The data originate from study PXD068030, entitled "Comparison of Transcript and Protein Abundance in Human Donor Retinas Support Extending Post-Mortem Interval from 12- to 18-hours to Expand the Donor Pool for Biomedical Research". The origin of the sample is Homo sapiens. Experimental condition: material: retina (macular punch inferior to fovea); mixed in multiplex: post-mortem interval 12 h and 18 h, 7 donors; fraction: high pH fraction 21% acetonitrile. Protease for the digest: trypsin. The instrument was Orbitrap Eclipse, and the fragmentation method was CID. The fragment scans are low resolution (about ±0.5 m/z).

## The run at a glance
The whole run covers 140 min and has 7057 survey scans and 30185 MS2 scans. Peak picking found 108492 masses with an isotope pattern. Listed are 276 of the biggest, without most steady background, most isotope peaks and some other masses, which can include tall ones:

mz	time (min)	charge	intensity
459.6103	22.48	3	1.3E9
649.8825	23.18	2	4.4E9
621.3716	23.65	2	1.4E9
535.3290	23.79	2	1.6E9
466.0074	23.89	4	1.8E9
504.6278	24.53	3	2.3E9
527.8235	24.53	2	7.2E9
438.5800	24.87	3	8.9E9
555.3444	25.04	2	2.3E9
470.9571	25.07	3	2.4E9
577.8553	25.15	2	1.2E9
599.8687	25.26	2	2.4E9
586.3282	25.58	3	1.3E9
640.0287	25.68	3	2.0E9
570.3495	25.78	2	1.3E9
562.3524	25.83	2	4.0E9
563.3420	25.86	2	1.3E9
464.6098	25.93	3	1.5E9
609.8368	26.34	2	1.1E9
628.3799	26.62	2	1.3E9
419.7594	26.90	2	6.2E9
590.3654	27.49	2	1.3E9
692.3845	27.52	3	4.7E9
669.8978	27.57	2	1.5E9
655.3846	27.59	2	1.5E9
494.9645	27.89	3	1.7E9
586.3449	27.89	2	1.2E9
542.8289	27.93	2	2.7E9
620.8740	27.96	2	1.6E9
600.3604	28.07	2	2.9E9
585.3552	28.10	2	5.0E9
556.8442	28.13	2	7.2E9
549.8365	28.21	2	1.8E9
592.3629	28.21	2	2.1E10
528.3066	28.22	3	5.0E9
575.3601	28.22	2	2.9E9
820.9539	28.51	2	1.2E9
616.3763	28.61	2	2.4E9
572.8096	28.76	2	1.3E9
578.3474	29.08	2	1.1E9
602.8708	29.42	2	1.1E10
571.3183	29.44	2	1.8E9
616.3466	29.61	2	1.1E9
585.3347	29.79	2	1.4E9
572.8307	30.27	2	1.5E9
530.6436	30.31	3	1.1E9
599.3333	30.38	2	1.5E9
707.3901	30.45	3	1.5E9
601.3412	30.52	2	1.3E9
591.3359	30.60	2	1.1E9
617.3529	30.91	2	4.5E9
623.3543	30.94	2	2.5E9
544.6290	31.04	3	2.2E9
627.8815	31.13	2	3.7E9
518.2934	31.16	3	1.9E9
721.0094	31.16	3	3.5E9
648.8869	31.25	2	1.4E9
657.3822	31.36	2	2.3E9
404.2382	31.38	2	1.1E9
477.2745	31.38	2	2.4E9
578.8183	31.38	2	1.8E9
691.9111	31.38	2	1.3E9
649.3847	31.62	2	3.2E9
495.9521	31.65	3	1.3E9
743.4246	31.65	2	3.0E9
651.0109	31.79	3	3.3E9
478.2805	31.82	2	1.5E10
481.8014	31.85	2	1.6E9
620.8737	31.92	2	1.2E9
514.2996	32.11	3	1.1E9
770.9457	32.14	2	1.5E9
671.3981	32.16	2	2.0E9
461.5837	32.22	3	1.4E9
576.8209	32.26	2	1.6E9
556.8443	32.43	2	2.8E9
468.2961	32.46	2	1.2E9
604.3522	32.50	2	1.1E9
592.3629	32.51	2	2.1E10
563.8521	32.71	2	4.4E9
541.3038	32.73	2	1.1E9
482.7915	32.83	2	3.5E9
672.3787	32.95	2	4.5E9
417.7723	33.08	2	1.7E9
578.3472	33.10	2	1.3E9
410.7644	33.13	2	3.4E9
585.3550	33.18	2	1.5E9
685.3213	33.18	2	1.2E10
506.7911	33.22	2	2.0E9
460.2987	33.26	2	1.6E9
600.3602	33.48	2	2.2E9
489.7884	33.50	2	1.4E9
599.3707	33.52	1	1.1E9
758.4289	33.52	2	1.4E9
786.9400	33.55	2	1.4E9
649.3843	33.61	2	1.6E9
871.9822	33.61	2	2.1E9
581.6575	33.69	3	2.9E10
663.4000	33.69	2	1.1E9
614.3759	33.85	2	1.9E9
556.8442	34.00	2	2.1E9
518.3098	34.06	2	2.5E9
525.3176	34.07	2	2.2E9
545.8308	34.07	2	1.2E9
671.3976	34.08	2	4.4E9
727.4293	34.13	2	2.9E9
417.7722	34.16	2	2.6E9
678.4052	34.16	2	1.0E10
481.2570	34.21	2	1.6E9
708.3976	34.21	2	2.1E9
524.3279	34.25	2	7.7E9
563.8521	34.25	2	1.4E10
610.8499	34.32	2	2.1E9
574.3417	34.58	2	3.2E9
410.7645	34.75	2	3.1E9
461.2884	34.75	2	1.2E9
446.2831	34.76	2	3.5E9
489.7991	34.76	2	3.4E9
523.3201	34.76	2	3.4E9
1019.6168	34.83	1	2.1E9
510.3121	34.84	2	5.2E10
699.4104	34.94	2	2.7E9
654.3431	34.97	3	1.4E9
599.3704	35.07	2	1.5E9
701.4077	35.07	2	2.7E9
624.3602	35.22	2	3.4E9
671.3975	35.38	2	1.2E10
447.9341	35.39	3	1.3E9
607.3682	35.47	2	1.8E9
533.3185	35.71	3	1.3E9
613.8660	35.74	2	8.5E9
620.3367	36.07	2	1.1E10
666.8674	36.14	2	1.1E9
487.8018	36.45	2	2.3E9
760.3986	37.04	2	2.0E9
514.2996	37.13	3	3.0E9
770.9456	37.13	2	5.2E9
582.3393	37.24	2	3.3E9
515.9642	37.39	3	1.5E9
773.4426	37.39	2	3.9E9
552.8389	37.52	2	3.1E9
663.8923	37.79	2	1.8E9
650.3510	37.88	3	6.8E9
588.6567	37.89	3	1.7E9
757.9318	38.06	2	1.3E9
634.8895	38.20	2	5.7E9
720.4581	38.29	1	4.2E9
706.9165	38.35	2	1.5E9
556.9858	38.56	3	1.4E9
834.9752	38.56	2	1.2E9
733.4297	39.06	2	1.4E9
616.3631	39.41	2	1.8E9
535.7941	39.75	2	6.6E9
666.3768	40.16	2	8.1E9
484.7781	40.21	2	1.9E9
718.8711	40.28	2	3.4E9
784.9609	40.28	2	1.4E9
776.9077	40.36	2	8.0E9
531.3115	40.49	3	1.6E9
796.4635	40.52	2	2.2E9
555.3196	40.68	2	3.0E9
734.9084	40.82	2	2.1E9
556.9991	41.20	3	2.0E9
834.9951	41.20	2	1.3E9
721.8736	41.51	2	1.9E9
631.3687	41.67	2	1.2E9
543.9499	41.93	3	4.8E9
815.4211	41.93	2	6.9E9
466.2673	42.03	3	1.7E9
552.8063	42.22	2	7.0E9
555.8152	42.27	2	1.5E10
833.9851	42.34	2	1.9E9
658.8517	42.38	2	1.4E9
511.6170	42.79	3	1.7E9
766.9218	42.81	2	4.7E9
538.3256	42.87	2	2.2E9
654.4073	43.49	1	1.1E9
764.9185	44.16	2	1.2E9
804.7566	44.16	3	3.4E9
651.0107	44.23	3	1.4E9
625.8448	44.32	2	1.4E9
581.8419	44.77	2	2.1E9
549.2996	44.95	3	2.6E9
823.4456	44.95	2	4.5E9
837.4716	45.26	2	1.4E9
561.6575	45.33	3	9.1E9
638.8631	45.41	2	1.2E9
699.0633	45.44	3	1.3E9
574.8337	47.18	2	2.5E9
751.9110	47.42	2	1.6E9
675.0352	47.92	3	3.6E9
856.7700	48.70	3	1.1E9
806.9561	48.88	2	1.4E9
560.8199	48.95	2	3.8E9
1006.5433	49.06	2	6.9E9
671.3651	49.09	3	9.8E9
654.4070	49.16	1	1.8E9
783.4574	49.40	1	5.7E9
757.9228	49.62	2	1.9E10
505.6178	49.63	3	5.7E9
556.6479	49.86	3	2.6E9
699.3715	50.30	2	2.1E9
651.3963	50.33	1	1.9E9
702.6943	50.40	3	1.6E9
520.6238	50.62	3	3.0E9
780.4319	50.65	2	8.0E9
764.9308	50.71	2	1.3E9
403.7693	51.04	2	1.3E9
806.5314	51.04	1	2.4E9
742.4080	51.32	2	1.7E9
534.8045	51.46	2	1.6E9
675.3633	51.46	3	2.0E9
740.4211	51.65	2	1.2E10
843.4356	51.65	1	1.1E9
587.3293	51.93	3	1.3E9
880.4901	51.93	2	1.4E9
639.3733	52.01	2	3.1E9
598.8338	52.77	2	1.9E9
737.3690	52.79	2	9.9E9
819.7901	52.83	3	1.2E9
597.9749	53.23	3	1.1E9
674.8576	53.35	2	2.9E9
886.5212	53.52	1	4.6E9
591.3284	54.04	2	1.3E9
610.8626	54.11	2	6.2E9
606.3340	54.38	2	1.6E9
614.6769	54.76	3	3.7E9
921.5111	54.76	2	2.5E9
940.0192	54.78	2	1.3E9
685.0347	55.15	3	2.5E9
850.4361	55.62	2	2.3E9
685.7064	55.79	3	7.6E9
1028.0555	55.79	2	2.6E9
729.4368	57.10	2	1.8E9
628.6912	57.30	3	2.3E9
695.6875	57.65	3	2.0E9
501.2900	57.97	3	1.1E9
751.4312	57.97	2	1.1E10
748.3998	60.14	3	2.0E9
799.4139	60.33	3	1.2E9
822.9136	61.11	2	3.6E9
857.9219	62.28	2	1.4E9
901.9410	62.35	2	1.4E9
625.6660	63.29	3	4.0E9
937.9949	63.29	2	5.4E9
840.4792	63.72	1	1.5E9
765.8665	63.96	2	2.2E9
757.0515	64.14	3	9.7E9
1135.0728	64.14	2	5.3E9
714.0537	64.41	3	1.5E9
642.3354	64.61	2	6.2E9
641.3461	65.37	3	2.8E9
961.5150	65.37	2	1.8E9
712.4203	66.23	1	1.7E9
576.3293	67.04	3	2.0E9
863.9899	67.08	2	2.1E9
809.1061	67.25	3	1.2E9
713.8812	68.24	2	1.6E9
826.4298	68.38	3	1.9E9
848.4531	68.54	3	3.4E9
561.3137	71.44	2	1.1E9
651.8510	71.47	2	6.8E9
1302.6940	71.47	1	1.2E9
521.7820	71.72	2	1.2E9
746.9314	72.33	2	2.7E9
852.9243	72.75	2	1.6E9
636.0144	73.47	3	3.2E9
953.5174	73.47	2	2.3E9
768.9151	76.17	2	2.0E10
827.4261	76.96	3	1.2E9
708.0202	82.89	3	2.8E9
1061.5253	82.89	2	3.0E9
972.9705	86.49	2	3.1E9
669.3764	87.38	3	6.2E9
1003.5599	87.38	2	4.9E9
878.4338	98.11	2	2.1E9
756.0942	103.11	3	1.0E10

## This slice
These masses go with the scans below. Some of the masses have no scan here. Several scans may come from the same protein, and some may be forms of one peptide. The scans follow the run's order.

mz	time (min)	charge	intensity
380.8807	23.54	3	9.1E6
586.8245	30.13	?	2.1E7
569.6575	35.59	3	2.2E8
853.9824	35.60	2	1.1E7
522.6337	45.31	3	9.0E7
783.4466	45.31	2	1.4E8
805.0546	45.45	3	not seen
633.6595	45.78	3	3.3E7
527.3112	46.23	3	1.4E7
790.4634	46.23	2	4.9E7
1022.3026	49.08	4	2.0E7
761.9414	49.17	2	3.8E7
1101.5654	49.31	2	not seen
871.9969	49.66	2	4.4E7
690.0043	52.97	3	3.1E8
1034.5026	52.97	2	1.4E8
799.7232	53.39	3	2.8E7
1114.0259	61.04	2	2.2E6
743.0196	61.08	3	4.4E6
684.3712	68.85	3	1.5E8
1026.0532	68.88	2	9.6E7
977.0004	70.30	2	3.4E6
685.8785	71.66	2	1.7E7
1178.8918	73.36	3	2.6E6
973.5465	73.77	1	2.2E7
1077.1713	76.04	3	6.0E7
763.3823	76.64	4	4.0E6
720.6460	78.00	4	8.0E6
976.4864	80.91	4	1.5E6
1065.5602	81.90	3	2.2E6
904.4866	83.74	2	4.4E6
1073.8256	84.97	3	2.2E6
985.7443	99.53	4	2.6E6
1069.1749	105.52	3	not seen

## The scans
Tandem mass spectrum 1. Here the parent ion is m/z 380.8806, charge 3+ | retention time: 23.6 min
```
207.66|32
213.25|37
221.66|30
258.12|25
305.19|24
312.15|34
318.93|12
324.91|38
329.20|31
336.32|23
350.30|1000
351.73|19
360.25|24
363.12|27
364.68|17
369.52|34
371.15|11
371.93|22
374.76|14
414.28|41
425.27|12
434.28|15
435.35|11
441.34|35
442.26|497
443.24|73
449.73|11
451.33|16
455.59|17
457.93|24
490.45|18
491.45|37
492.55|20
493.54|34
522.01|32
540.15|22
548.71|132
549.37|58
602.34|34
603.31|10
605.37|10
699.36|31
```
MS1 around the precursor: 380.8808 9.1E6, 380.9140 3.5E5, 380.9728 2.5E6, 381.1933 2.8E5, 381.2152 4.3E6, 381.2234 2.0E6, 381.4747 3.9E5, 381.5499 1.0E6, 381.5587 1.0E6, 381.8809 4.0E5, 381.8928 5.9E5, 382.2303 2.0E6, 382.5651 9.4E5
Leading candidate: [TMTpro]-HPC[Carbamidomethyl]LGPR
Confidence: 80%
Not ruled out: anything else (20%)
Labelled peaks:
* 312.15 = y3-NH3
* 329.20 = y3
* 350.30 = y6^2 or b3^2
* 414.28 = a1
* 442.26 = y4 or b1
* 602.34 = y5
* 603.31 = y5+i

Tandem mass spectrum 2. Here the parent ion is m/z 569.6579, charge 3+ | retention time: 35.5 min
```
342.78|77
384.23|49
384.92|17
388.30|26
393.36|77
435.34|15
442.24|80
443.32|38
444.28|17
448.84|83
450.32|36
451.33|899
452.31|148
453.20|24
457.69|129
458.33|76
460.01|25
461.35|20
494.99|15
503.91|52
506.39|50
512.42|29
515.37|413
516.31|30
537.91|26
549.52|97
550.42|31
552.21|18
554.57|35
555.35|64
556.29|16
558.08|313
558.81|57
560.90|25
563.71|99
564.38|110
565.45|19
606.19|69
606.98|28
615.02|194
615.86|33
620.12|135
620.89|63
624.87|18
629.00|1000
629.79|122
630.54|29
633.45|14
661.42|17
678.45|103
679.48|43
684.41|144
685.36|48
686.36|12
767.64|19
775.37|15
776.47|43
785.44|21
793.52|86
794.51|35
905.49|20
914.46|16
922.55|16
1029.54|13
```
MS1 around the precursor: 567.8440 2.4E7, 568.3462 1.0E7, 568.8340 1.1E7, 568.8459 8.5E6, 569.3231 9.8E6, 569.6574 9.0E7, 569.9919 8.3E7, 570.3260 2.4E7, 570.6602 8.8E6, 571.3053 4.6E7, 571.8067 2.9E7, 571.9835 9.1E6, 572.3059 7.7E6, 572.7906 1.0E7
Leading candidate: [TMTpro]-HLETEDNIK[TMTpro]
Confidence: 99%
Not ruled out: -
Labelled peaks:
* 342.78 = b3^2
* 393.36 = b4^2
* 442.24 = b1
* 448.84 = b5-H2O^2
* 451.33 = y1
* 452.31 = y1+i
* 457.69 = b5^2
* 512.42 = y6^2
* 515.37 = b6^2
* 555.35 = b2
* 556.29 = b2+i
* 564.38 = y2
* 565.45 = y2+i
* 629.00 = b8^2
* 678.45 = y3
* 679.48 = y3+i
* 684.41 = b3
* 685.36 = b3+i
* 776.47 = y4-NH3
* 785.44 = b4
* 793.52 = y4
* 794.51 = y4+i
* 905.49 = y5-NH3
* 914.46 = b5
* 922.55 = y5
* 1029.54 = b6

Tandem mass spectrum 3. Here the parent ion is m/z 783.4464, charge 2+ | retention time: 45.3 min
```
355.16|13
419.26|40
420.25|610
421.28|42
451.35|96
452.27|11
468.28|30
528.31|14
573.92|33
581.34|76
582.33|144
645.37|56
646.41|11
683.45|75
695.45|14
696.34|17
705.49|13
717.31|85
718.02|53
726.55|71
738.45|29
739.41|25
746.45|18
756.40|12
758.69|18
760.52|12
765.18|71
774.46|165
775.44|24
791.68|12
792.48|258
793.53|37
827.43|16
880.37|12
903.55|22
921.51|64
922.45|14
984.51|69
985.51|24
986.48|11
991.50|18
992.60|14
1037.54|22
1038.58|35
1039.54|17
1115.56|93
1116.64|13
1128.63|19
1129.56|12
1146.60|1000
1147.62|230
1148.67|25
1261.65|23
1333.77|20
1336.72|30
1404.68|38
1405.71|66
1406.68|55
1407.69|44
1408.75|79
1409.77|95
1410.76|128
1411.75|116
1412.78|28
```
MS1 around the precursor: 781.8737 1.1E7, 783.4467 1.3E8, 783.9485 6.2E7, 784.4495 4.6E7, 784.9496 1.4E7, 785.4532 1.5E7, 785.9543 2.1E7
Leading candidate: [TMTpro]-DPQEPIMK[TMTpro]
Confidence: 99%
Not ruled out: -
Labelled peaks:
* 420.25 = b1
* 421.28 = b1+i
* 451.35 = y1
* 452.27 = y1+i
* 573.92 = y7^2
* 582.33 = y2
* 645.37 = b3
* 646.41 = b3+i
* 695.45 = y3
* 756.40 = b4-H2O
* 792.48 = y4
* 793.53 = y4+i
* 903.55 = y5-H2O
* 921.51 = y5
* 922.45 = y5+i
* 984.51 = b6
* 985.51 = b6+i
* 1115.56 = b7
* 1116.64 = b7+i
* 1146.60 = y7
* 1147.62 = y7+i

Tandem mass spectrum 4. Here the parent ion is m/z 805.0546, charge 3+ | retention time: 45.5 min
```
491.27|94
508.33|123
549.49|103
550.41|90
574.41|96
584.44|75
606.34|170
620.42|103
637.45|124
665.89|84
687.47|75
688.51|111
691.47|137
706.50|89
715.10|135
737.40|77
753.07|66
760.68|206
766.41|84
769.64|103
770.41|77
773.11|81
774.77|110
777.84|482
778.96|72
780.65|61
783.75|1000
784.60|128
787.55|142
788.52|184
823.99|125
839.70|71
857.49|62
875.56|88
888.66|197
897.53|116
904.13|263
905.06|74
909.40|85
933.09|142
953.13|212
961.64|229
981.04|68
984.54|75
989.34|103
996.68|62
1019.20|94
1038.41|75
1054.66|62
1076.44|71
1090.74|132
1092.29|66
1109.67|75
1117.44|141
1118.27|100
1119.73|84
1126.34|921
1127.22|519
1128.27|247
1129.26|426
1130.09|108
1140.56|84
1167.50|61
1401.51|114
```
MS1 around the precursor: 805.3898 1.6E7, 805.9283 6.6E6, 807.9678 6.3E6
Leading candidate: [TMTpro]-AVVLTSHSM[Oxidation]EEC[Carbamidomethyl]EALC[Carbamidomethyl]TR
Confidence: 99%
Not ruled out: -
Labelled peaks:
* 549.49 = y4
* 574.41 = b3
* 584.44 = y9^2
* 620.42 = y5
* 687.47 = b4
* 688.51 = b10^2
* 753.07 = b11^2
* 788.52 = b5
* 823.99 = b12-H2O^2
* 857.49 = b6-H2O
* 875.56 = b6
* 888.66 = b13-H2O^2
* 897.53 = b13^2
* 909.40 = y7
* 933.09 = b14^2
* 984.54 = a7
* 989.34 = b15^2
* 1038.41 = y8
* 1167.50 = y9
* 1401.51 = y11

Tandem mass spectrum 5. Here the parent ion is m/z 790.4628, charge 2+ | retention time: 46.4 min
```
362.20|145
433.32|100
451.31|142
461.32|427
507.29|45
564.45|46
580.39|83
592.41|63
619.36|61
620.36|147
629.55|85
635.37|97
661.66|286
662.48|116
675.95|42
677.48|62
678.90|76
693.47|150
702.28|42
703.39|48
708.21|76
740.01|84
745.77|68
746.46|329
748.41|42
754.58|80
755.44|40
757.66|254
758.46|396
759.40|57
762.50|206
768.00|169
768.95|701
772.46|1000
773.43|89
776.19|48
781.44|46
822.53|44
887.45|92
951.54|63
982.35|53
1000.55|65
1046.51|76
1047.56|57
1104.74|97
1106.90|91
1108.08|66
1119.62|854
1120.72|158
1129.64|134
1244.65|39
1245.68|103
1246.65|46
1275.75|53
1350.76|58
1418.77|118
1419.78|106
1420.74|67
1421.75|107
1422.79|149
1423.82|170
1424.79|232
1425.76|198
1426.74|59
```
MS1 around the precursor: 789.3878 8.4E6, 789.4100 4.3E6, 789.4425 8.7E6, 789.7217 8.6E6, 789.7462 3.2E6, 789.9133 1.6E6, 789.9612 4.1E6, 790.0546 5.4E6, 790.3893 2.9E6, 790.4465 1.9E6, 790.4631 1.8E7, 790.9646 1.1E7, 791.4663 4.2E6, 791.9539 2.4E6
Leading candidate: [TMTpro]-GVPAEEIEK[TMTpro]
Confidence: 99%
Not ruled out: -
Labelled peaks:
* 362.20 = b1
* 433.32 = a2 or y1-H2O
* 451.31 = y1
* 461.32 = b2
* 580.39 = y2
* 629.55 = b4
* 693.47 = y3
* 758.46 = b5
* 759.40 = b5+i
* 781.44 = prec-H2O^2
* 822.53 = y4
* 887.45 = b6
* 951.54 = y5
* 1000.55 = b7
* 1119.62 = y7
* 1120.72 = y7+i
* 1129.64 = b8

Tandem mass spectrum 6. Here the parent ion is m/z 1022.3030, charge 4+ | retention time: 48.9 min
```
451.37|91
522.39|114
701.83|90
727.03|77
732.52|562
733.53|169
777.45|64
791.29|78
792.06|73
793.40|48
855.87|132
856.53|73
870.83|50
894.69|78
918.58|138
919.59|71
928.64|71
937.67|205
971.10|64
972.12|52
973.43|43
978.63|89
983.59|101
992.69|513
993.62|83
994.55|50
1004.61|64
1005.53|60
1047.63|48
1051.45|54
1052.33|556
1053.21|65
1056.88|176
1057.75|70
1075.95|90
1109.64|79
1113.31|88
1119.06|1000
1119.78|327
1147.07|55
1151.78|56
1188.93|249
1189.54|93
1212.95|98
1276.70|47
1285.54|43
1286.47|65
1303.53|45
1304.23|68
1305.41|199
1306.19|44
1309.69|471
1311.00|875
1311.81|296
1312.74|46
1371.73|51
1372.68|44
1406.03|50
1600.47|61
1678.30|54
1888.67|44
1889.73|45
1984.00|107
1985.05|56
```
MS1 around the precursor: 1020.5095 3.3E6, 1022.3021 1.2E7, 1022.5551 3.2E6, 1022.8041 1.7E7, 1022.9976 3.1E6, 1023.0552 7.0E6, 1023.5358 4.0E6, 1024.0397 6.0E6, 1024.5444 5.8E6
Leading candidate: [TMTpro]-TLEENK[TMTpro]EEEGSEPPK[TMTpro]AETQEGEPIAK[TMTpro]
Confidence: 99%
Not ruled out: -
Labelled peaks:
* 451.37 = y1
* 522.39 = y2
* 701.83 = y14^3
* 727.03 = b7^2
* 732.52 = y4
* 733.53 = y4+i
* 777.45 = b4
* 855.87 = b9^2
* 918.58 = y6
* 919.59 = y6+i
* 937.67 = b17^3
* 983.59 = b12-H2O^2
* 992.69 = b12^2
* 1047.63 = y7
* 1052.33 = y14^2
* 1056.88 = b20^3
* 1075.95 = b21^3
* 1113.31 = b22-H2O^3 or b22-NH3^3
* 1119.06 = b22^3
* 1188.93 = y17^2 or b24^3
* 1212.95 = b25^3
* 1276.70 = y9
* 1406.03 = b17^2
* 1984.00 = b12
* 1985.05 = b12+i

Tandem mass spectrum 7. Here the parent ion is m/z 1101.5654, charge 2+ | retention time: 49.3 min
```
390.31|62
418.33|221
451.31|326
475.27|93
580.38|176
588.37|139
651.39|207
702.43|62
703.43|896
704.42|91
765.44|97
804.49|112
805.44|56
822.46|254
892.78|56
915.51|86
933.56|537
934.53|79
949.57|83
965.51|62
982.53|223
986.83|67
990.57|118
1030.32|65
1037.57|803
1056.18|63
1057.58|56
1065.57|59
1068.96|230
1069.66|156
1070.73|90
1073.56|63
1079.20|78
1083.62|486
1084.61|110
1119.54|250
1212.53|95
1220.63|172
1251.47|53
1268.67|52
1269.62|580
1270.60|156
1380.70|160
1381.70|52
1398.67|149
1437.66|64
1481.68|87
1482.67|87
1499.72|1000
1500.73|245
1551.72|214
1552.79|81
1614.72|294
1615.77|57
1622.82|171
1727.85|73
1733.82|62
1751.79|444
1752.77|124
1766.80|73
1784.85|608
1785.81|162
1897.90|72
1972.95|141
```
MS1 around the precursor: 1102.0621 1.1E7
Leading candidate: [TMTpro]-IGLDTEGETC[Carbamidomethyl]GNAEK[TMTpro]
Confidence: 99%
Not ruled out: -
Labelled peaks:
* 390.31 = a1
* 418.33 = b1
* 451.31 = y1
* 475.27 = b2
* 580.38 = y2
* 588.37 = b3
* 651.39 = y3
* 703.43 = b4
* 704.42 = b4+i
* 765.44 = y4
* 804.49 = b5
* 822.46 = y5
* 892.78 = y14^2
* 915.51 = b6-H2O
* 933.56 = b6
* 934.53 = b6+i
* 965.51 = y6-NH3
* 982.53 = y6
* 990.57 = b7
* 1065.57 = y7-H2O
* 1083.62 = y7
* 1084.61 = y7+i
* 1119.54 = b8
* 1212.53 = y8
* 1220.63 = b9
* 1251.47 = y9-H2O
* 1269.62 = y9
* 1270.60 = y9+i
* 1380.70 = b10
* 1398.67 = y10
* 1437.66 = b11
* 1481.68 = y11-H2O
* 1482.67 = y11-NH3
* 1499.72 = y11
* 1500.73 = y11+i
* 1551.72 = b12
* 1552.79 = b12+i
* 1614.72 = y12
* 1615.77 = y12+i
* 1622.82 = b13
* 1727.85 = y13
* 1733.82 = b14-H2O
* 1751.79 = b14
* 1752.77 = b14+i
* 1766.80 = y14-H2O
* 1784.85 = y14
* 1785.81 = y14+i

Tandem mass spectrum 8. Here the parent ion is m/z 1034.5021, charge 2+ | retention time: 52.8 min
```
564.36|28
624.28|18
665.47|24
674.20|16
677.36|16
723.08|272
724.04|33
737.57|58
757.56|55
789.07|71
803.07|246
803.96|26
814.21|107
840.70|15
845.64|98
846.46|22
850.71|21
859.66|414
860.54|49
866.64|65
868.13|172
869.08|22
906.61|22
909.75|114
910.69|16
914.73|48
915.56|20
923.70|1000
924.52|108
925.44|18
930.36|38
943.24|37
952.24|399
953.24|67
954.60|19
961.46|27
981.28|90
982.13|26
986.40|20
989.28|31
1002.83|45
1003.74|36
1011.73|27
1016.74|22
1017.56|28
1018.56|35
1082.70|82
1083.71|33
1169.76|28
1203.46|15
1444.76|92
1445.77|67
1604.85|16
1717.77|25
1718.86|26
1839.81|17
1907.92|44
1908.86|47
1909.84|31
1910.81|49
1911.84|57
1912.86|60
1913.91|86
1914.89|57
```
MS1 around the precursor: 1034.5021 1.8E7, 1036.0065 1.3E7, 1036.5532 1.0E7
Leading candidate: [TMTpro]-K[TMTpro]ESESC[Carbamidomethyl]DC[Carbamidomethyl]LQGF
Confidence: 99%
Not ruled out: -
Labelled peaks:
* 624.28 = y5
* 723.08 = b7^2
* 737.57 = b1
* 803.07 = b8^2
* 859.66 = b9^2
* 866.64 = b2
* 923.70 = b10^2
* 952.24 = b11^2
* 986.40 = y8
* 1082.70 = b4
* 1083.71 = b4+i
* 1169.76 = b5
* 1444.76 = b7
* 1445.77 = b7+i
* 1604.85 = b8
* 1717.77 = b9
* 1718.86 = b9+i

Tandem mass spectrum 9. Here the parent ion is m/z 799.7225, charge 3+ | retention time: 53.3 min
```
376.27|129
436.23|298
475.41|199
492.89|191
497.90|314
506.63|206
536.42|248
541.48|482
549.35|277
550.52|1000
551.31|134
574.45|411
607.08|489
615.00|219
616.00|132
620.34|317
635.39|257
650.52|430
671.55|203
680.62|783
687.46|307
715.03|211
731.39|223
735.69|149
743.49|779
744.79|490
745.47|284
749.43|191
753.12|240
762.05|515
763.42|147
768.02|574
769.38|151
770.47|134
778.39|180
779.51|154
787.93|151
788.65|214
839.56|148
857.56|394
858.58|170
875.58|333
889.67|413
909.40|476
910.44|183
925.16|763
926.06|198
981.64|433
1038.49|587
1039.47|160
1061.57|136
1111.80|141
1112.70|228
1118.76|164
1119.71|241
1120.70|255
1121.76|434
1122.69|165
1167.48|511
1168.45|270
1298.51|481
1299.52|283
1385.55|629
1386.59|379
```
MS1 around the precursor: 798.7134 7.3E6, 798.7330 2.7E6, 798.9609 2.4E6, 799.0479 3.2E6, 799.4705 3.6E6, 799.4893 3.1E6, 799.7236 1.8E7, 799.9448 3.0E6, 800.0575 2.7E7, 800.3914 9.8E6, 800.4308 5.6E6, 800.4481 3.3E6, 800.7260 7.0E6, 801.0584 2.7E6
Relative to scan 4, this peptide measures about 16.00 Da lighter. The peaks in common include scan 4's b4, b5, b6, y4, y5, y7, y8 and y9. Moved by the same mass, divided by the ion's charge: that scan's b10^2 to 680.62, b11^2 to 744.79, b13^2 to 889.67, b14^2 to 925.16, b15^2 to 981.64.
Leading candidate: [TMTpro]-AVVLTSHSMEEC[Carbamidomethyl]EALC[Carbamidomethyl]TR
Confidence: 99%
Not ruled out: -
Labelled peaks:
* 376.27 = b1
* 436.23 = y3
* 475.41 = b2
* 549.35 = y4
* 550.52 = b8^2
* 574.45 = b3
* 620.34 = y5
* 671.55 = b10-H2O^2
* 680.62 = b10^2
* 687.46 = b4
* 731.39 = y6-H2O
* 744.79 = b11^2
* 749.43 = y6
* 762.05 = y12^2
* 788.65 = b5
* 857.56 = b6-H2O
* 858.58 = b6-H2O+i
* 875.58 = b6
* 889.67 = b13^2
* 909.40 = y7
* 910.44 = y7+i
* 925.16 = b14^2
* 981.64 = b15^2
* 1038.49 = y8
* 1039.47 = y8+i
* 1061.57 = b16^2
* 1167.48 = y9
* 1168.45 = y9+i
* 1298.51 = y10
* 1299.52 = y10+i
* 1385.55 = y11
* 1386.59 = y11+i

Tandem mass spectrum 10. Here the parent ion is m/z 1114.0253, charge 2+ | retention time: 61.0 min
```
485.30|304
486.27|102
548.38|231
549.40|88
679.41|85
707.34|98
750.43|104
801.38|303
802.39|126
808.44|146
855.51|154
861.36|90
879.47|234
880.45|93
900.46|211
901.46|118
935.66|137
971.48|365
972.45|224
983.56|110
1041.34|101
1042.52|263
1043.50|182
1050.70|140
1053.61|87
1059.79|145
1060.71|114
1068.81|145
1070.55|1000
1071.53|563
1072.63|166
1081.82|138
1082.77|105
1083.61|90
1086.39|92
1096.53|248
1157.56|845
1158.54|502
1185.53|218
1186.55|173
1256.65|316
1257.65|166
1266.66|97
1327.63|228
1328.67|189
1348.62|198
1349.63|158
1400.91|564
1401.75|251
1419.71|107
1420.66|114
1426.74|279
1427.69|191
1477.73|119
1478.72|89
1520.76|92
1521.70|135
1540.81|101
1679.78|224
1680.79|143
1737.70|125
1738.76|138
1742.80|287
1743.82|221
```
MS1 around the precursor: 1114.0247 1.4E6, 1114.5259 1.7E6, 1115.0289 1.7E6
Leading candidate: [TMTpro]-GQGC[Carbamidomethyl]TAYDVAVNSDFYR
Confidence: 99%
Not ruled out: -
Labelled peaks:
* 485.30 = y3
* 679.41 = a4
* 707.34 = b4
* 801.38 = y6
* 802.39 = y6+i
* 808.44 = b5
* 861.36 = b6-H2O
* 879.47 = b6
* 880.45 = b6+i
* 900.46 = y7
* 901.46 = y7+i
* 971.48 = y8
* 972.45 = y8+i
* 1042.52 = b7
* 1043.50 = b7+i
* 1070.55 = y9
* 1071.53 = y9+i
* 1157.56 = b8
* 1158.54 = b8+i
* 1185.53 = y10
* 1186.55 = y10+i
* 1256.65 = b9
* 1257.65 = b9+i
* 1327.63 = b10
* 1328.67 = b10+i
* 1348.62 = y11
* 1349.63 = y11+i
* 1419.71 = y12
* 1420.66 = y12+i
* 1426.74 = b11
* 1427.69 = b11+i
* 1520.76 = y13
* 1540.81 = b12
* 1680.79 = y14
* 1737.70 = y15
* 1738.76 = y15+i
* 1742.80 = b14
* 1743.82 = b14+i

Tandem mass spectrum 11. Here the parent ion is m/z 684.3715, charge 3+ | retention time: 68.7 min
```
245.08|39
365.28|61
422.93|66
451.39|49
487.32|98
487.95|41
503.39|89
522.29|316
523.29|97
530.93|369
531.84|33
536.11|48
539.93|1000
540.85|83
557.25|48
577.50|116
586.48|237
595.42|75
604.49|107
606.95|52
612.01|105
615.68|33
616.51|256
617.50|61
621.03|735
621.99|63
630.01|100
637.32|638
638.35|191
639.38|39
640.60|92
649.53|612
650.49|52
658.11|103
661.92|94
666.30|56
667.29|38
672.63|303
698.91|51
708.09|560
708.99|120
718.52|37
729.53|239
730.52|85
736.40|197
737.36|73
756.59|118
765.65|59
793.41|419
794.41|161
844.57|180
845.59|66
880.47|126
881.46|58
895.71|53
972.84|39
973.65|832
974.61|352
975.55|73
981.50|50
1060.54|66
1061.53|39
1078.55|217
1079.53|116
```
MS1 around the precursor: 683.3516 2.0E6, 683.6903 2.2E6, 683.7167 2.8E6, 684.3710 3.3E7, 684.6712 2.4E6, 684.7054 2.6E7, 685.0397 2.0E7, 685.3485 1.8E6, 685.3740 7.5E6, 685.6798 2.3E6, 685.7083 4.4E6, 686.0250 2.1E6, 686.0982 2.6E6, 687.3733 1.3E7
Leading candidate: [TMTpro]-VVILDEPTSGVDPYSR
Confidence: 99%
Not ruled out: -
Labelled peaks:
* 487.32 = b6^2
* 503.39 = b2
* 522.29 = y4
* 523.29 = y4+i
* 530.93 = y10-H2O^2
* 539.93 = y10^2
* 577.50 = b8-H2O^2
* 586.48 = b8^2
* 595.42 = y11-H2O^2
* 604.49 = y11^2
* 616.51 = b3
* 617.50 = b3+i
* 621.03 = b9-H2O^2
* 630.01 = b9^2
* 637.32 = y5
* 638.35 = y5+i
* 649.53 = b10-H2O^2
* 661.92 = y12^2
* 698.91 = b11-H2O^2
* 708.09 = b11^2
* 729.53 = b4
* 730.52 = b4+i
* 736.40 = y6
* 737.36 = y6+i
* 756.59 = b12-H2O^2
* 765.65 = b12^2
* 793.41 = y7
* 794.41 = y7+i
* 844.57 = b5
* 845.59 = b5+i
* 880.47 = y8
* 881.46 = y8+i
* 895.71 = b14^2
* 973.65 = b6
* 974.61 = b6+i
* 981.50 = y9
* 1060.54 = y10-H2O
* 1078.55 = y10
* 1079.53 = y10+i

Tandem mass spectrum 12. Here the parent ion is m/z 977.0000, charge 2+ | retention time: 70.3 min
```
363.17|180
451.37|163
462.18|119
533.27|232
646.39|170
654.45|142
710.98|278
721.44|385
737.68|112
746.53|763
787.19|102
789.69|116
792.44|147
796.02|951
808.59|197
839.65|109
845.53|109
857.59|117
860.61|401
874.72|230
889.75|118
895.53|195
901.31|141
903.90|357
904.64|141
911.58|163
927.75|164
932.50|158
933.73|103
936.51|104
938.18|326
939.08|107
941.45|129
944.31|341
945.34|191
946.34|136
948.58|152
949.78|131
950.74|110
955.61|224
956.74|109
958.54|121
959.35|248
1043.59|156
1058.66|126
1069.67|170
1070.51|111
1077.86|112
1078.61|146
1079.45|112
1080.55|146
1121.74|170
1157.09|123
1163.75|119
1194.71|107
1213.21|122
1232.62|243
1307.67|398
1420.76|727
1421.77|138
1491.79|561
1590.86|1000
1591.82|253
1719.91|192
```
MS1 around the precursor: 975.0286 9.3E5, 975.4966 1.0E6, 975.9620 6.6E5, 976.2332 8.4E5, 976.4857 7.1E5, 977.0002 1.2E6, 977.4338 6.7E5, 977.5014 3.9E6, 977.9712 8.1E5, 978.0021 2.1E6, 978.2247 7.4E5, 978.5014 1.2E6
Leading candidate: [TMTpro]-EGMVSSGQNLLAVESQ
Confidence: 99%
Not ruled out: -
Labelled peaks:
* 363.17 = y3
* 462.18 = y4
* 533.27 = y5
* 646.39 = y6
* 721.44 = b4
* 895.53 = b6
* 1058.66 = y10
* 1080.55 = b8
* 1194.71 = b9
* 1232.62 = y12
* 1307.67 = b10
* 1420.76 = b11
* 1421.77 = b11+i
* 1491.79 = b12
* 1590.86 = b13
* 1591.82 = b13+i
* 1719.91 = b14

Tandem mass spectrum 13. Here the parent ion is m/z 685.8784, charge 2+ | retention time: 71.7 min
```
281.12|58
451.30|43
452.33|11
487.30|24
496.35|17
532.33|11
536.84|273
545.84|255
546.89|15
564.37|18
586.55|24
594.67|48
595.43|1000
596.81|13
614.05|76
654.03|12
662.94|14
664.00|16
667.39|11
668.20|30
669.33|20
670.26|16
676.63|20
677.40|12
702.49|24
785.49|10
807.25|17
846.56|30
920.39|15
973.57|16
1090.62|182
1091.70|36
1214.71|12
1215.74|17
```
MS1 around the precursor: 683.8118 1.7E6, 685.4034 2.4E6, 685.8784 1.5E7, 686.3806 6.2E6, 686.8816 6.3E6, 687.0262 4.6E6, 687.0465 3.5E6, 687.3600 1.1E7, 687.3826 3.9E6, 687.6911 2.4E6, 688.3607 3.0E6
Leading candidate: [TMTpro]-NIGLSDSVVY
Confidence: 80%
Not ruled out: anything else (20%)
Labelled peaks:
* 281.12 = y2
* 702.49 = b4
* 1090.62 = b8
* 1091.70 = b8+i

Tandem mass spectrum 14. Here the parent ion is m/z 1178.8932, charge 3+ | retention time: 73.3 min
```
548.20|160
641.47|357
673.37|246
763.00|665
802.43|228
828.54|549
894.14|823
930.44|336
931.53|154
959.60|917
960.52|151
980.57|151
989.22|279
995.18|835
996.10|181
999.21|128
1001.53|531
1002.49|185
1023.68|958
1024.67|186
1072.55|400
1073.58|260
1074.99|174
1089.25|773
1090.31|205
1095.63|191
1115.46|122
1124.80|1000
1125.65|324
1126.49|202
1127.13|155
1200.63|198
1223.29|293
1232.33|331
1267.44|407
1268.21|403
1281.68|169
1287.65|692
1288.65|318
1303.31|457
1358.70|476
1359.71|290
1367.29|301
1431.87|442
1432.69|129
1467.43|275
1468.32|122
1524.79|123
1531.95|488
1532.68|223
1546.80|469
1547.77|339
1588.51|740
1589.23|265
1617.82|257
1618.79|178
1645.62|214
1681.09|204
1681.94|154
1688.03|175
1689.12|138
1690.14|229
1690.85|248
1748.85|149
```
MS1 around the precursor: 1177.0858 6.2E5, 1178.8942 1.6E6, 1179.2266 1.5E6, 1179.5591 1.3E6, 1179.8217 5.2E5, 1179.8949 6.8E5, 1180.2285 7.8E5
Leading candidate: [TMTpro]-K[TMTpro]QDDADQDMMMAGMASQAAQEAEINAR
Confidence: 99%
Not ruled out: -
Labelled peaks:
* 641.47 = b6^2
* 673.37 = y6
* 763.00 = b8^2
* 802.43 = y7
* 828.54 = b9^2
* 894.14 = b10^2
* 930.44 = y8
* 931.53 = y8+i
* 959.60 = b11^2
* 980.57 = b3
* 995.18 = b12^2
* 1001.53 = y9
* 1002.49 = y9+i
* 1023.68 = b13^2
* 1072.55 = y10
* 1073.58 = y10+i
* 1089.25 = b14^2
* 1095.63 = b4
* 1124.80 = b15^2
* 1200.63 = y11
* 1223.29 = b17-H2O^2
* 1232.33 = b17^2
* 1267.44 = b18^2
* 1281.68 = b6
* 1287.65 = y12
* 1288.65 = y12+i
* 1303.31 = b19^2
* 1358.70 = y13
* 1359.71 = y13+i
* 1367.29 = b20^2
* 1431.87 = b21^2
* 1467.43 = b22^2
* 1524.79 = b8
* 1531.95 = b23^2
* 1546.80 = y15
* 1547.77 = y15+i
* 1588.51 = b24^2
* 1617.82 = y16
* 1618.79 = y16+i
* 1645.62 = b25^2
* 1681.09 = b26^2
* 1748.85 = y17

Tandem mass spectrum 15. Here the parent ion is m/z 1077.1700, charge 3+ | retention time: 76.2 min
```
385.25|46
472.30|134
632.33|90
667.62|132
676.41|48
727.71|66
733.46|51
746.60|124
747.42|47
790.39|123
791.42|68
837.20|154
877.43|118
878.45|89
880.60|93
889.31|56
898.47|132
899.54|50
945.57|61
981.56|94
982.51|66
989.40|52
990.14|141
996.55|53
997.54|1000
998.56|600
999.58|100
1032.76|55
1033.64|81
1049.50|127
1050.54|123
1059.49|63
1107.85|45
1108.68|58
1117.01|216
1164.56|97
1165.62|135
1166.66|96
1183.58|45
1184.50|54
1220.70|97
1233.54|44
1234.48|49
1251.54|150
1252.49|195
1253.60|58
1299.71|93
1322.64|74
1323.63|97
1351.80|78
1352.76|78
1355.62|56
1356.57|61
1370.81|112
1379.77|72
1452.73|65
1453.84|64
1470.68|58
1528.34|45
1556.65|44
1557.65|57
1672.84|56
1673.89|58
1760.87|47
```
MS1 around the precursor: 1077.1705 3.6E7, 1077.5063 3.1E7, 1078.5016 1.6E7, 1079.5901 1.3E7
Leading candidate: no reliable match

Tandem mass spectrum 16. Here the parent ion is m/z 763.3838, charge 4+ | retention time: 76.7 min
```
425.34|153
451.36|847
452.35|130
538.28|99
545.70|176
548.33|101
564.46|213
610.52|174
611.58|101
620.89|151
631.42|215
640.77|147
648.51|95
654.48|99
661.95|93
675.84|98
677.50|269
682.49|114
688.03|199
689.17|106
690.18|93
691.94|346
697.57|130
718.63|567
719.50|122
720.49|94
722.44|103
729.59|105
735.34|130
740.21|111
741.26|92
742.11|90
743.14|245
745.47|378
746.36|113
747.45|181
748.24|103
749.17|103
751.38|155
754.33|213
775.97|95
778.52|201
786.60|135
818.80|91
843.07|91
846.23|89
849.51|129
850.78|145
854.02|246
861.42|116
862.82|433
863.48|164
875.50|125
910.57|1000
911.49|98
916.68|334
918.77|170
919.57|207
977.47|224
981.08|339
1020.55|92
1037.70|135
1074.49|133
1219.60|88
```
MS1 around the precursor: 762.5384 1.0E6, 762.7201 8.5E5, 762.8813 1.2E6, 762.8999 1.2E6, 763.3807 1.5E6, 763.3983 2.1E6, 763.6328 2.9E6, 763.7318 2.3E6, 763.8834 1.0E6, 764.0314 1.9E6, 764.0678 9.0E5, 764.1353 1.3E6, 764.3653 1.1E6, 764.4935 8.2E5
Leading candidate: [TMTpro]-SQEEAQLEMEAM[Oxidation]LEDTGLHHK[TMTpro]
Confidence: 95%
Not ruled out: -
Labelled peaks:
* 451.36 = y1
* 452.35 = y1+i
* 631.42 = b3-H2O
* 691.94 = y15^3
* 775.97 = b11^2
* 778.52 = b4
* 786.60 = y11^2
* 849.51 = b5 or b12^2
* 916.68 = y13^2
* 977.47 = b6
* 981.08 = y14^2
* 1037.70 = y15^2
* 1219.60 = b8

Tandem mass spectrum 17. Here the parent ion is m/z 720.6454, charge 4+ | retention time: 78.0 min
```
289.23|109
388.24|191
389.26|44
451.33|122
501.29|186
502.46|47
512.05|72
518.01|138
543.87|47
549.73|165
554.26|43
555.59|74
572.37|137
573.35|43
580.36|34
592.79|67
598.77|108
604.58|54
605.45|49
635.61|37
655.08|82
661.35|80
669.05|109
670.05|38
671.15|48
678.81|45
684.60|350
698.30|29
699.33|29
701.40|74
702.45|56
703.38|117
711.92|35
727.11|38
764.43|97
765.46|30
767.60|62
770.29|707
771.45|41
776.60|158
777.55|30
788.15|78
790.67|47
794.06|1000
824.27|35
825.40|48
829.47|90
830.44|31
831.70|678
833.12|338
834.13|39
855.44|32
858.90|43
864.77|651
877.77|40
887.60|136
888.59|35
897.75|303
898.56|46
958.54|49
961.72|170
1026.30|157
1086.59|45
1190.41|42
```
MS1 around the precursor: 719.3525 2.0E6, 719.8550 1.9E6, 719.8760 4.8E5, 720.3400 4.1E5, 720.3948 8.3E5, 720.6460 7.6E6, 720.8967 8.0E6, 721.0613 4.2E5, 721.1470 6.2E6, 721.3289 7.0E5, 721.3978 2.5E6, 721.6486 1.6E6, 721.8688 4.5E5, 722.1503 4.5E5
Leading candidate: [TMTpro]-EK[TMTpro]IDLENTLEQEQEALVNR
Confidence: 99%
Not ruled out: -
Labelled peaks:
* 289.23 = y2
* 388.24 = y3
* 389.26 = y3+i
* 501.29 = y4
* 502.46 = y4+i
* 543.87 = y9^2
* 572.37 = y5
* 573.35 = y5+i
* 669.05 = b6^2
* 701.40 = y6
* 776.60 = b8^2
* 829.47 = y7
* 830.44 = y7+i
* 833.12 = b9^2
* 897.75 = b10^2
* 958.54 = y8
* 961.72 = b11^2 or b3-H2O
* 1026.30 = b12^2
* 1086.59 = y9

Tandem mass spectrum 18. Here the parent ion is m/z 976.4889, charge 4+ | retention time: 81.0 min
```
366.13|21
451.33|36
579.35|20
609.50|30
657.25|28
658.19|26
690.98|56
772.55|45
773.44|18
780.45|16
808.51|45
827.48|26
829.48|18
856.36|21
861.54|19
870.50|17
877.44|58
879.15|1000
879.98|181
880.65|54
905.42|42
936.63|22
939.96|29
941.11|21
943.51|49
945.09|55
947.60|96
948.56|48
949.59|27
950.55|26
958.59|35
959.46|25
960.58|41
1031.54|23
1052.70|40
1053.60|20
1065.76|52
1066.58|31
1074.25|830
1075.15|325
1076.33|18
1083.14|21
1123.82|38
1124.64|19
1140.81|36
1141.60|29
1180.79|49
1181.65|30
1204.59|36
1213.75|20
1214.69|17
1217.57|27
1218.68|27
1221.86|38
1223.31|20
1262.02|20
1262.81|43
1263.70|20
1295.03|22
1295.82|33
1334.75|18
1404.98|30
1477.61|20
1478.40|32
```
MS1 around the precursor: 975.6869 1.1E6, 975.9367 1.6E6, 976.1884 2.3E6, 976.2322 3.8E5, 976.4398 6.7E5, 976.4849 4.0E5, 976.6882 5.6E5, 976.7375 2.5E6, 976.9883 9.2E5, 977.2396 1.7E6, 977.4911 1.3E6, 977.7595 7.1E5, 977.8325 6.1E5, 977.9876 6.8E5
Leading candidate: [TMTpro]-LLNQEEGEYYNVPIPEGDEEGN[Deamidated]MELRQK[TMTpro]
Confidence: 65%
Not ruled out: [TMTpro]-LLNQEEGEYYNVPIPEGDEEGNMELR[Deamidated]QK[TMTpro] (5%); anything else (30%)
Same sequence; the site is what is uncertain.
Labelled peaks (top candidate):
* 451.33 = y1
* 579.35 = y2
* 827.48 = y11^2
* 879.15 = b12^2
* 1031.54 = b6
* 1074.25 = y16^2
* 1123.82 = y17^2
* 1180.79 = y18^2
* 1217.57 = b8

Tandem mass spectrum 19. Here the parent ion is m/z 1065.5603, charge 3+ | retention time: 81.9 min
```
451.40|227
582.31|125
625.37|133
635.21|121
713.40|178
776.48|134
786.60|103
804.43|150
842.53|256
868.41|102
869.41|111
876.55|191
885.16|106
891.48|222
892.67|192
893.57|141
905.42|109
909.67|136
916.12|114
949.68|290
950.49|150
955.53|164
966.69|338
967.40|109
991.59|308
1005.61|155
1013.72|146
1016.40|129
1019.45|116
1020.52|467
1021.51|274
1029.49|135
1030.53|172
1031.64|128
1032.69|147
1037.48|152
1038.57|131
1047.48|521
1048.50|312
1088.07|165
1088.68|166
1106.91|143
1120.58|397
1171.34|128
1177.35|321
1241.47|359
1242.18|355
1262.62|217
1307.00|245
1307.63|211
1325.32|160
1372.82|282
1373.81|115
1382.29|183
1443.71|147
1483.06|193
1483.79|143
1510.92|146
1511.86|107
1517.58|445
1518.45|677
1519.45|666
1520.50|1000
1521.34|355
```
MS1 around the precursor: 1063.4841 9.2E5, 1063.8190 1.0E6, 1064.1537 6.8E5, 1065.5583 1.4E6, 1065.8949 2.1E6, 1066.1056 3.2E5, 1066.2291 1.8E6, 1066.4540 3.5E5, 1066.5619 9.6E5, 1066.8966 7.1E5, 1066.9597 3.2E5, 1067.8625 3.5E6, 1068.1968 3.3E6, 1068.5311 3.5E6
Leading candidate: [TMTpro]-QITEEDLEGK[TMTpro]TEEEIEMMK[TMTpro]
Confidence: 99%
Not ruled out: -
Labelled peaks:
* 451.40 = y1
* 582.31 = y2
* 713.40 = y3
* 776.48 = b4
* 842.53 = y4
* 876.55 = b10^2
* 905.42 = b5
* 955.53 = y5
* 967.40 = y11^2
* 991.59 = b12^2
* 1020.52 = b6
* 1021.51 = b6+i
* 1088.07 = y13^2
* 1120.58 = b14^2
* 1177.35 = b15^2
* 1241.47 = b16^2
* 1262.62 = b8
* 1307.63 = b17^2
* 1325.32 = y17^2
* 1372.82 = b18^2 or y18-H2O^2
* 1443.71 = y9

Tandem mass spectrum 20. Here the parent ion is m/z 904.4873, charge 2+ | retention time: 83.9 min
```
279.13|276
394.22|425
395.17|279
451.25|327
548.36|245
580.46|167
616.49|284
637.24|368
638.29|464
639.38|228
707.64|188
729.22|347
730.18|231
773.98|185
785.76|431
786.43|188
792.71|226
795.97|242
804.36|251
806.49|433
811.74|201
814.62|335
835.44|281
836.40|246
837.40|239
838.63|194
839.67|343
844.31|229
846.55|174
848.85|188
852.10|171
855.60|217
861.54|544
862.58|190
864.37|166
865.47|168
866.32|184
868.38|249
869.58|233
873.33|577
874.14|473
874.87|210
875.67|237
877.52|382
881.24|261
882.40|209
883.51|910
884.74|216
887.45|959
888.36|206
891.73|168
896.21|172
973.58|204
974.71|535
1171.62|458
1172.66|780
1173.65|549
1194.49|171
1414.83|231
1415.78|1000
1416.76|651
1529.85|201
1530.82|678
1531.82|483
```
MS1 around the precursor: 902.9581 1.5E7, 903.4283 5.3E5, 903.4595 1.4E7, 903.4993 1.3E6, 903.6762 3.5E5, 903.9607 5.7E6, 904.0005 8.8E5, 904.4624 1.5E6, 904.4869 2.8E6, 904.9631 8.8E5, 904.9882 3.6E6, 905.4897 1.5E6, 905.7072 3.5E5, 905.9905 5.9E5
Compared with scan 11, the neutral mass is about 243.13 Da lighter. The peaks in common include scan 11's b3, b5 and b6. Moved by the same mass: that scan's y4 to 279.13 (y2 here), y5 to 394.22 (y3 here), y8 to 637.24 (y6 here), y10 to 835.44 (y8 here).
Leading candidate: [TMTpro]-VVILDEPTSGVDPY
Confidence: 75%
Not ruled out: anything else (25%)
Labelled peaks:
* 279.13 = y2
* 394.22 = y3
* 616.49 = b3
* 637.24 = y6
* 835.44 = y8
* 844.31 = b5
* 973.58 = b6
* 1171.62 = b8
* 1414.83 = b11
* 1529.85 = b12

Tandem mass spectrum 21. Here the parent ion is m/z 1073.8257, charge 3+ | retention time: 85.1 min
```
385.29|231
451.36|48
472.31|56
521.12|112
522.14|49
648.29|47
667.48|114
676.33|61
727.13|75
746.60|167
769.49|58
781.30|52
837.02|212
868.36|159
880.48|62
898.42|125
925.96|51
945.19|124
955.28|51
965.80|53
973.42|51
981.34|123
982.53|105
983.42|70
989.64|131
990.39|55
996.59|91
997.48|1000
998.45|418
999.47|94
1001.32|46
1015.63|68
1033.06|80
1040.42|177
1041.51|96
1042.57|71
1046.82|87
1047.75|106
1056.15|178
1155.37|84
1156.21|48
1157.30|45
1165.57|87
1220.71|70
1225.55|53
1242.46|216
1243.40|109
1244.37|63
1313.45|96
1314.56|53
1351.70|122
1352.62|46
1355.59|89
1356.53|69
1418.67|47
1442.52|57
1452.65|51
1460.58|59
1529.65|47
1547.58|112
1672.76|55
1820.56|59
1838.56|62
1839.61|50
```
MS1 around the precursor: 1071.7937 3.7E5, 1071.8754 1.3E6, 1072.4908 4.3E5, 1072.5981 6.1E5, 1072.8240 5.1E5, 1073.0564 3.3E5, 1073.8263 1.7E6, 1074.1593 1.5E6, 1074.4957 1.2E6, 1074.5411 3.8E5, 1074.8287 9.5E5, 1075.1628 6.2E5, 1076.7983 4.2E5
Leading candidate: [TMTpro]-YSDVEVPASVTGYSFASDGDSGTC[Trioxidation]SPLR
Confidence: 85%
Not ruled out: anything else (15%)
Labelled peaks:
* 385.29 = y3
* 472.31 = y4
* 676.33 = b10^2
* 769.49 = b4
* 781.30 = y7
* 837.02 = b13^2
* 868.36 = y8
* 898.42 = b5
* 925.96 = y18-H2O^2
* 945.19 = b15-H2O^2
* 989.64 = b16^2
* 997.48 = b6
* 998.45 = b6+i
* 1033.06 = b17^2
* 1040.42 = y10
* 1041.51 = y10+i
* 1155.37 = y11
* 1156.21 = y11+i
* 1165.57 = b8
* 1242.46 = y12
* 1243.40 = y12+i
* 1313.45 = y13
* 1314.56 = y13+i
* 1351.70 = b10
* 1352.62 = b10+i
* 1442.52 = y14-H2O
* 1452.65 = b11
* 1460.58 = y14
* 1529.65 = y15-H2O
* 1547.58 = y15
* 1672.76 = b13

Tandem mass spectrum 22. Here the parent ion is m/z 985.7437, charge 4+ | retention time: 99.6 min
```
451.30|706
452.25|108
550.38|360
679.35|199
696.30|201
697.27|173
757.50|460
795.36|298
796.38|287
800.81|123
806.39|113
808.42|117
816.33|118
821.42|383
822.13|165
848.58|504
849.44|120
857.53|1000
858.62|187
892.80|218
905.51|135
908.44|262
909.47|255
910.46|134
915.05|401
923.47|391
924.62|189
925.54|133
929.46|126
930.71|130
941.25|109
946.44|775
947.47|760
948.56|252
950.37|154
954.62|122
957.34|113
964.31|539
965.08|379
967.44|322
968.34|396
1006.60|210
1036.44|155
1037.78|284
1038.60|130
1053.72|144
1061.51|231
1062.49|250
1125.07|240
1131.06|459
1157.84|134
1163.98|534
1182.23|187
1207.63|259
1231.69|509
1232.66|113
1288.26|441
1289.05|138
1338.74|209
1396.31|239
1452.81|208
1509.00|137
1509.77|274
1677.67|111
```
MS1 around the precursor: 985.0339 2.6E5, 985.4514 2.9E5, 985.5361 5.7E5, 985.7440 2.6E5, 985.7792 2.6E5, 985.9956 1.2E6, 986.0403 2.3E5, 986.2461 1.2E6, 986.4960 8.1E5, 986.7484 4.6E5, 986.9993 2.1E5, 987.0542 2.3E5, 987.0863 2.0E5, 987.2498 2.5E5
Leading candidate: [TMTpro]-ITNDC[Carbamidomethyl]PEHLESIDVM[Oxidation]C[Carbamidomethyl]QVLTDLIDEEVK[TMTpro]
Confidence: 99%
Not ruled out: -
Labelled peaks:
* 451.30 = y1
* 452.25 = y1+i
* 550.38 = y2
* 679.35 = y3
* 757.50 = b10^2
* 800.81 = b11^2
* 808.42 = y4
* 857.53 = b12^2
* 905.51 = y5-H2O
* 908.44 = b5
* 915.05 = b13^2
* 923.47 = y5
* 924.62 = y5+i
* 964.31 = b14^2
* 1036.44 = y6
* 1182.23 = b17^2
* 1231.69 = b18^2
* 1288.26 = b19^2
* 1338.74 = b20^2
* 1396.31 = b21^2
* 1452.81 = b22^2

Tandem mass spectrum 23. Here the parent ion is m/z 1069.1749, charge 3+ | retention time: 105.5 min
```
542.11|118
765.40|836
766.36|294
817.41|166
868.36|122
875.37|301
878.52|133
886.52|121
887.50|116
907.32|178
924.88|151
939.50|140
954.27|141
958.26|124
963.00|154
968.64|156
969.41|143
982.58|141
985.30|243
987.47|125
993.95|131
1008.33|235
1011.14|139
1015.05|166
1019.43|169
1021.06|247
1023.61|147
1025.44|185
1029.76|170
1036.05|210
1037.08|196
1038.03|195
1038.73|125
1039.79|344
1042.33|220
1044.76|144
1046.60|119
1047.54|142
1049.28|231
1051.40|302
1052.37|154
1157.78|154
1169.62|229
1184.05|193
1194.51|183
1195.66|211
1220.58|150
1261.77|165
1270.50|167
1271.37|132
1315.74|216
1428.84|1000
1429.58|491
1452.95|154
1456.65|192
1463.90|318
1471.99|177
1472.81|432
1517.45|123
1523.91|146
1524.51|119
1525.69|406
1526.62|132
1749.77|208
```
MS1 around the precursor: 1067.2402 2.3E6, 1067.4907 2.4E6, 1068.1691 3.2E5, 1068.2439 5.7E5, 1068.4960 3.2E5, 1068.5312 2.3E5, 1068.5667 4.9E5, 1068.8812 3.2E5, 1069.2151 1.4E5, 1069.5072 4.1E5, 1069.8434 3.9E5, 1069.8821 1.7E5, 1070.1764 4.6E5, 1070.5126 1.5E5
Leading candidate: [TMTpro]-M[Oxidation]EAIPC[Carbamidomethyl]VVGDEEVWTSDVQYQVSPF
Confidence: 90%
Not ruled out: -
Labelled peaks:
* 765.40 = b4
* 766.36 = b4+i
* 868.36 = y7
* 875.37 = b13^2
* 968.64 = b14^2
* 1019.43 = b15^2
* 1169.62 = y10 or b18^2
* 1220.58 = b8
* 1270.50 = y11
* 1271.37 = y11+i
* 1428.84 = b22^2
* 1456.65 = y12
* 1749.77 = b13

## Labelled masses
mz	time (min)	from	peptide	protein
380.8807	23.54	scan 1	[TMTpro]-HPC[Carbamidomethyl]LGPR (uncertain)	ABCA4, if the peptide is right
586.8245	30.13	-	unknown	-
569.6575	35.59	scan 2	[TMTpro]-HLETEDNIK[TMTpro]	ABCA4
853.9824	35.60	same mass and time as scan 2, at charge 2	[TMTpro]-HLETEDNIK[TMTpro]	ABCA4
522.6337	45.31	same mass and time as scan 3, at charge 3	[TMTpro]-DPQEPIMK[TMTpro]	ALDH4A1
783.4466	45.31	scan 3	[TMTpro]-DPQEPIMK[TMTpro]	ALDH4A1
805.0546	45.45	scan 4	[TMTpro]-AVVLTSHSM[Oxidation]EEC[Carbamidomethyl]EALC[Carbamidomethyl]TR	ABCA4
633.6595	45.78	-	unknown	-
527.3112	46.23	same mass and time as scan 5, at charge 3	[TMTpro]-GVPAEEIEK[TMTpro]	ABCA4
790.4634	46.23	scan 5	[TMTpro]-GVPAEEIEK[TMTpro]	ABCA4
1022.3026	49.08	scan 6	[TMTpro]-TLEENK[TMTpro]EEEGSEPPK[TMTpro]AETQEGEPIAK[TMTpro]	PPIE
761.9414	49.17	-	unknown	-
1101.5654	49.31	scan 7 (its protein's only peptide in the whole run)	[TMTpro]-IGLDTEGETC[Carbamidomethyl]GNAEK[TMTpro]	Mgu (rests on one peptide)
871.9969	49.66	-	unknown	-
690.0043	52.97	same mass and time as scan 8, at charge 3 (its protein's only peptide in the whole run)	[TMTpro]-K[TMTpro]ESESC[Carbamidomethyl]DC[Carbamidomethyl]LQGF	TUBB2B (or a close relative) (rests on one peptide)
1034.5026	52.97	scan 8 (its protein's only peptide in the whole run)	[TMTpro]-K[TMTpro]ESESC[Carbamidomethyl]DC[Carbamidomethyl]LQGF	TUBB2B (or a close relative) (rests on one peptide)
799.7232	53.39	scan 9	[TMTpro]-AVVLTSHSMEEC[Carbamidomethyl]EALC[Carbamidomethyl]TR	ABCA4
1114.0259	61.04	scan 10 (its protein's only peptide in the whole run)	[TMTpro]-GQGC[Carbamidomethyl]TAYDVAVNSDFYR	PIH1D1 (rests on one peptide)
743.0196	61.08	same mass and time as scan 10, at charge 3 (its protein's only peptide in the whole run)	[TMTpro]-GQGC[Carbamidomethyl]TAYDVAVNSDFYR	PIH1D1 (rests on one peptide)
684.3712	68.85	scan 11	[TMTpro]-VVILDEPTSGVDPYSR	ABCA4
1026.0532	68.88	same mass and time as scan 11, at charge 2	[TMTpro]-VVILDEPTSGVDPYSR	ABCA4
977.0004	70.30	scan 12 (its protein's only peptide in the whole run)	[TMTpro]-EGMVSSGQNLLAVESQ	PTPN9 (rests on one peptide)
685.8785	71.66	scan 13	[TMTpro]-NIGLSDSVVY (uncertain)	ABCA4, if the peptide is right
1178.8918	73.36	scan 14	[TMTpro]-K[TMTpro]QDDADQDMMMAGMASQAAQEAEINAR	LAMC1
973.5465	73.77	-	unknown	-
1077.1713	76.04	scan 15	unknown	-
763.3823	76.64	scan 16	[TMTpro]-SQEEAQLEMEAM[Oxidation]LEDTGLHHK[TMTpro]	ABCA4
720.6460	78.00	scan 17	[TMTpro]-EK[TMTpro]IDLENTLEQEQEALVNR	CCDC6
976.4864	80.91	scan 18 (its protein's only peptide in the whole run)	[TMTpro]-LLNQEEGEYYNVPIPEGDEEGN[Deamidated]MELRQK[TMTpro] (uncertain)	PRKCA, if the peptide is right (rests on one peptide)
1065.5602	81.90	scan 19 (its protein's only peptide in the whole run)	[TMTpro]-QITEEDLEGK[TMTpro]TEEEIEMMK[TMTpro]	SNRNP27 (rests on one peptide)
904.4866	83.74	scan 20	[TMTpro]-VVILDEPTSGVDPY (uncertain)	ABCA4, if the peptide is right
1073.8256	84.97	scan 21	[TMTpro]-YSDVEVPASVTGYSFASDGDSGTC[Trioxidation]SPLR	ADD1
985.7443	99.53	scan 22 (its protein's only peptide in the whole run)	[TMTpro]-ITNDC[Carbamidomethyl]PEHLESIDVM[Oxidation]C[Carbamidomethyl]QVLTDLIDEEVK[TMTpro]	LYPLAL1 (rests on one peptide)
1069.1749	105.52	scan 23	[TMTpro]-M[Oxidation]EAIPC[Carbamidomethyl]VVGDEEVWTSDVQYQVSPF	ALDH4A1

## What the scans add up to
- Scans 2, 4, 5, 9, 11 and 16: 5 peptides of Retinal-specific phospholipid-transporting ATPase ABCA4 (ABCA4, P78363). These scans cover residues 1034-1054, 1082-1097, 1608-1616, 2041-2049 and 2122-2139 of its 2273 residues. Scans 1, 13 and 20 may belong here too.
- Scans 3 and 23: 2 peptides of Delta-1-pyrroline-5-carboxylate dehydrogenase, mitochondrial (ALDH4A1, P30038). These scans cover residues 61-85 and 438-445 of its 563 residues.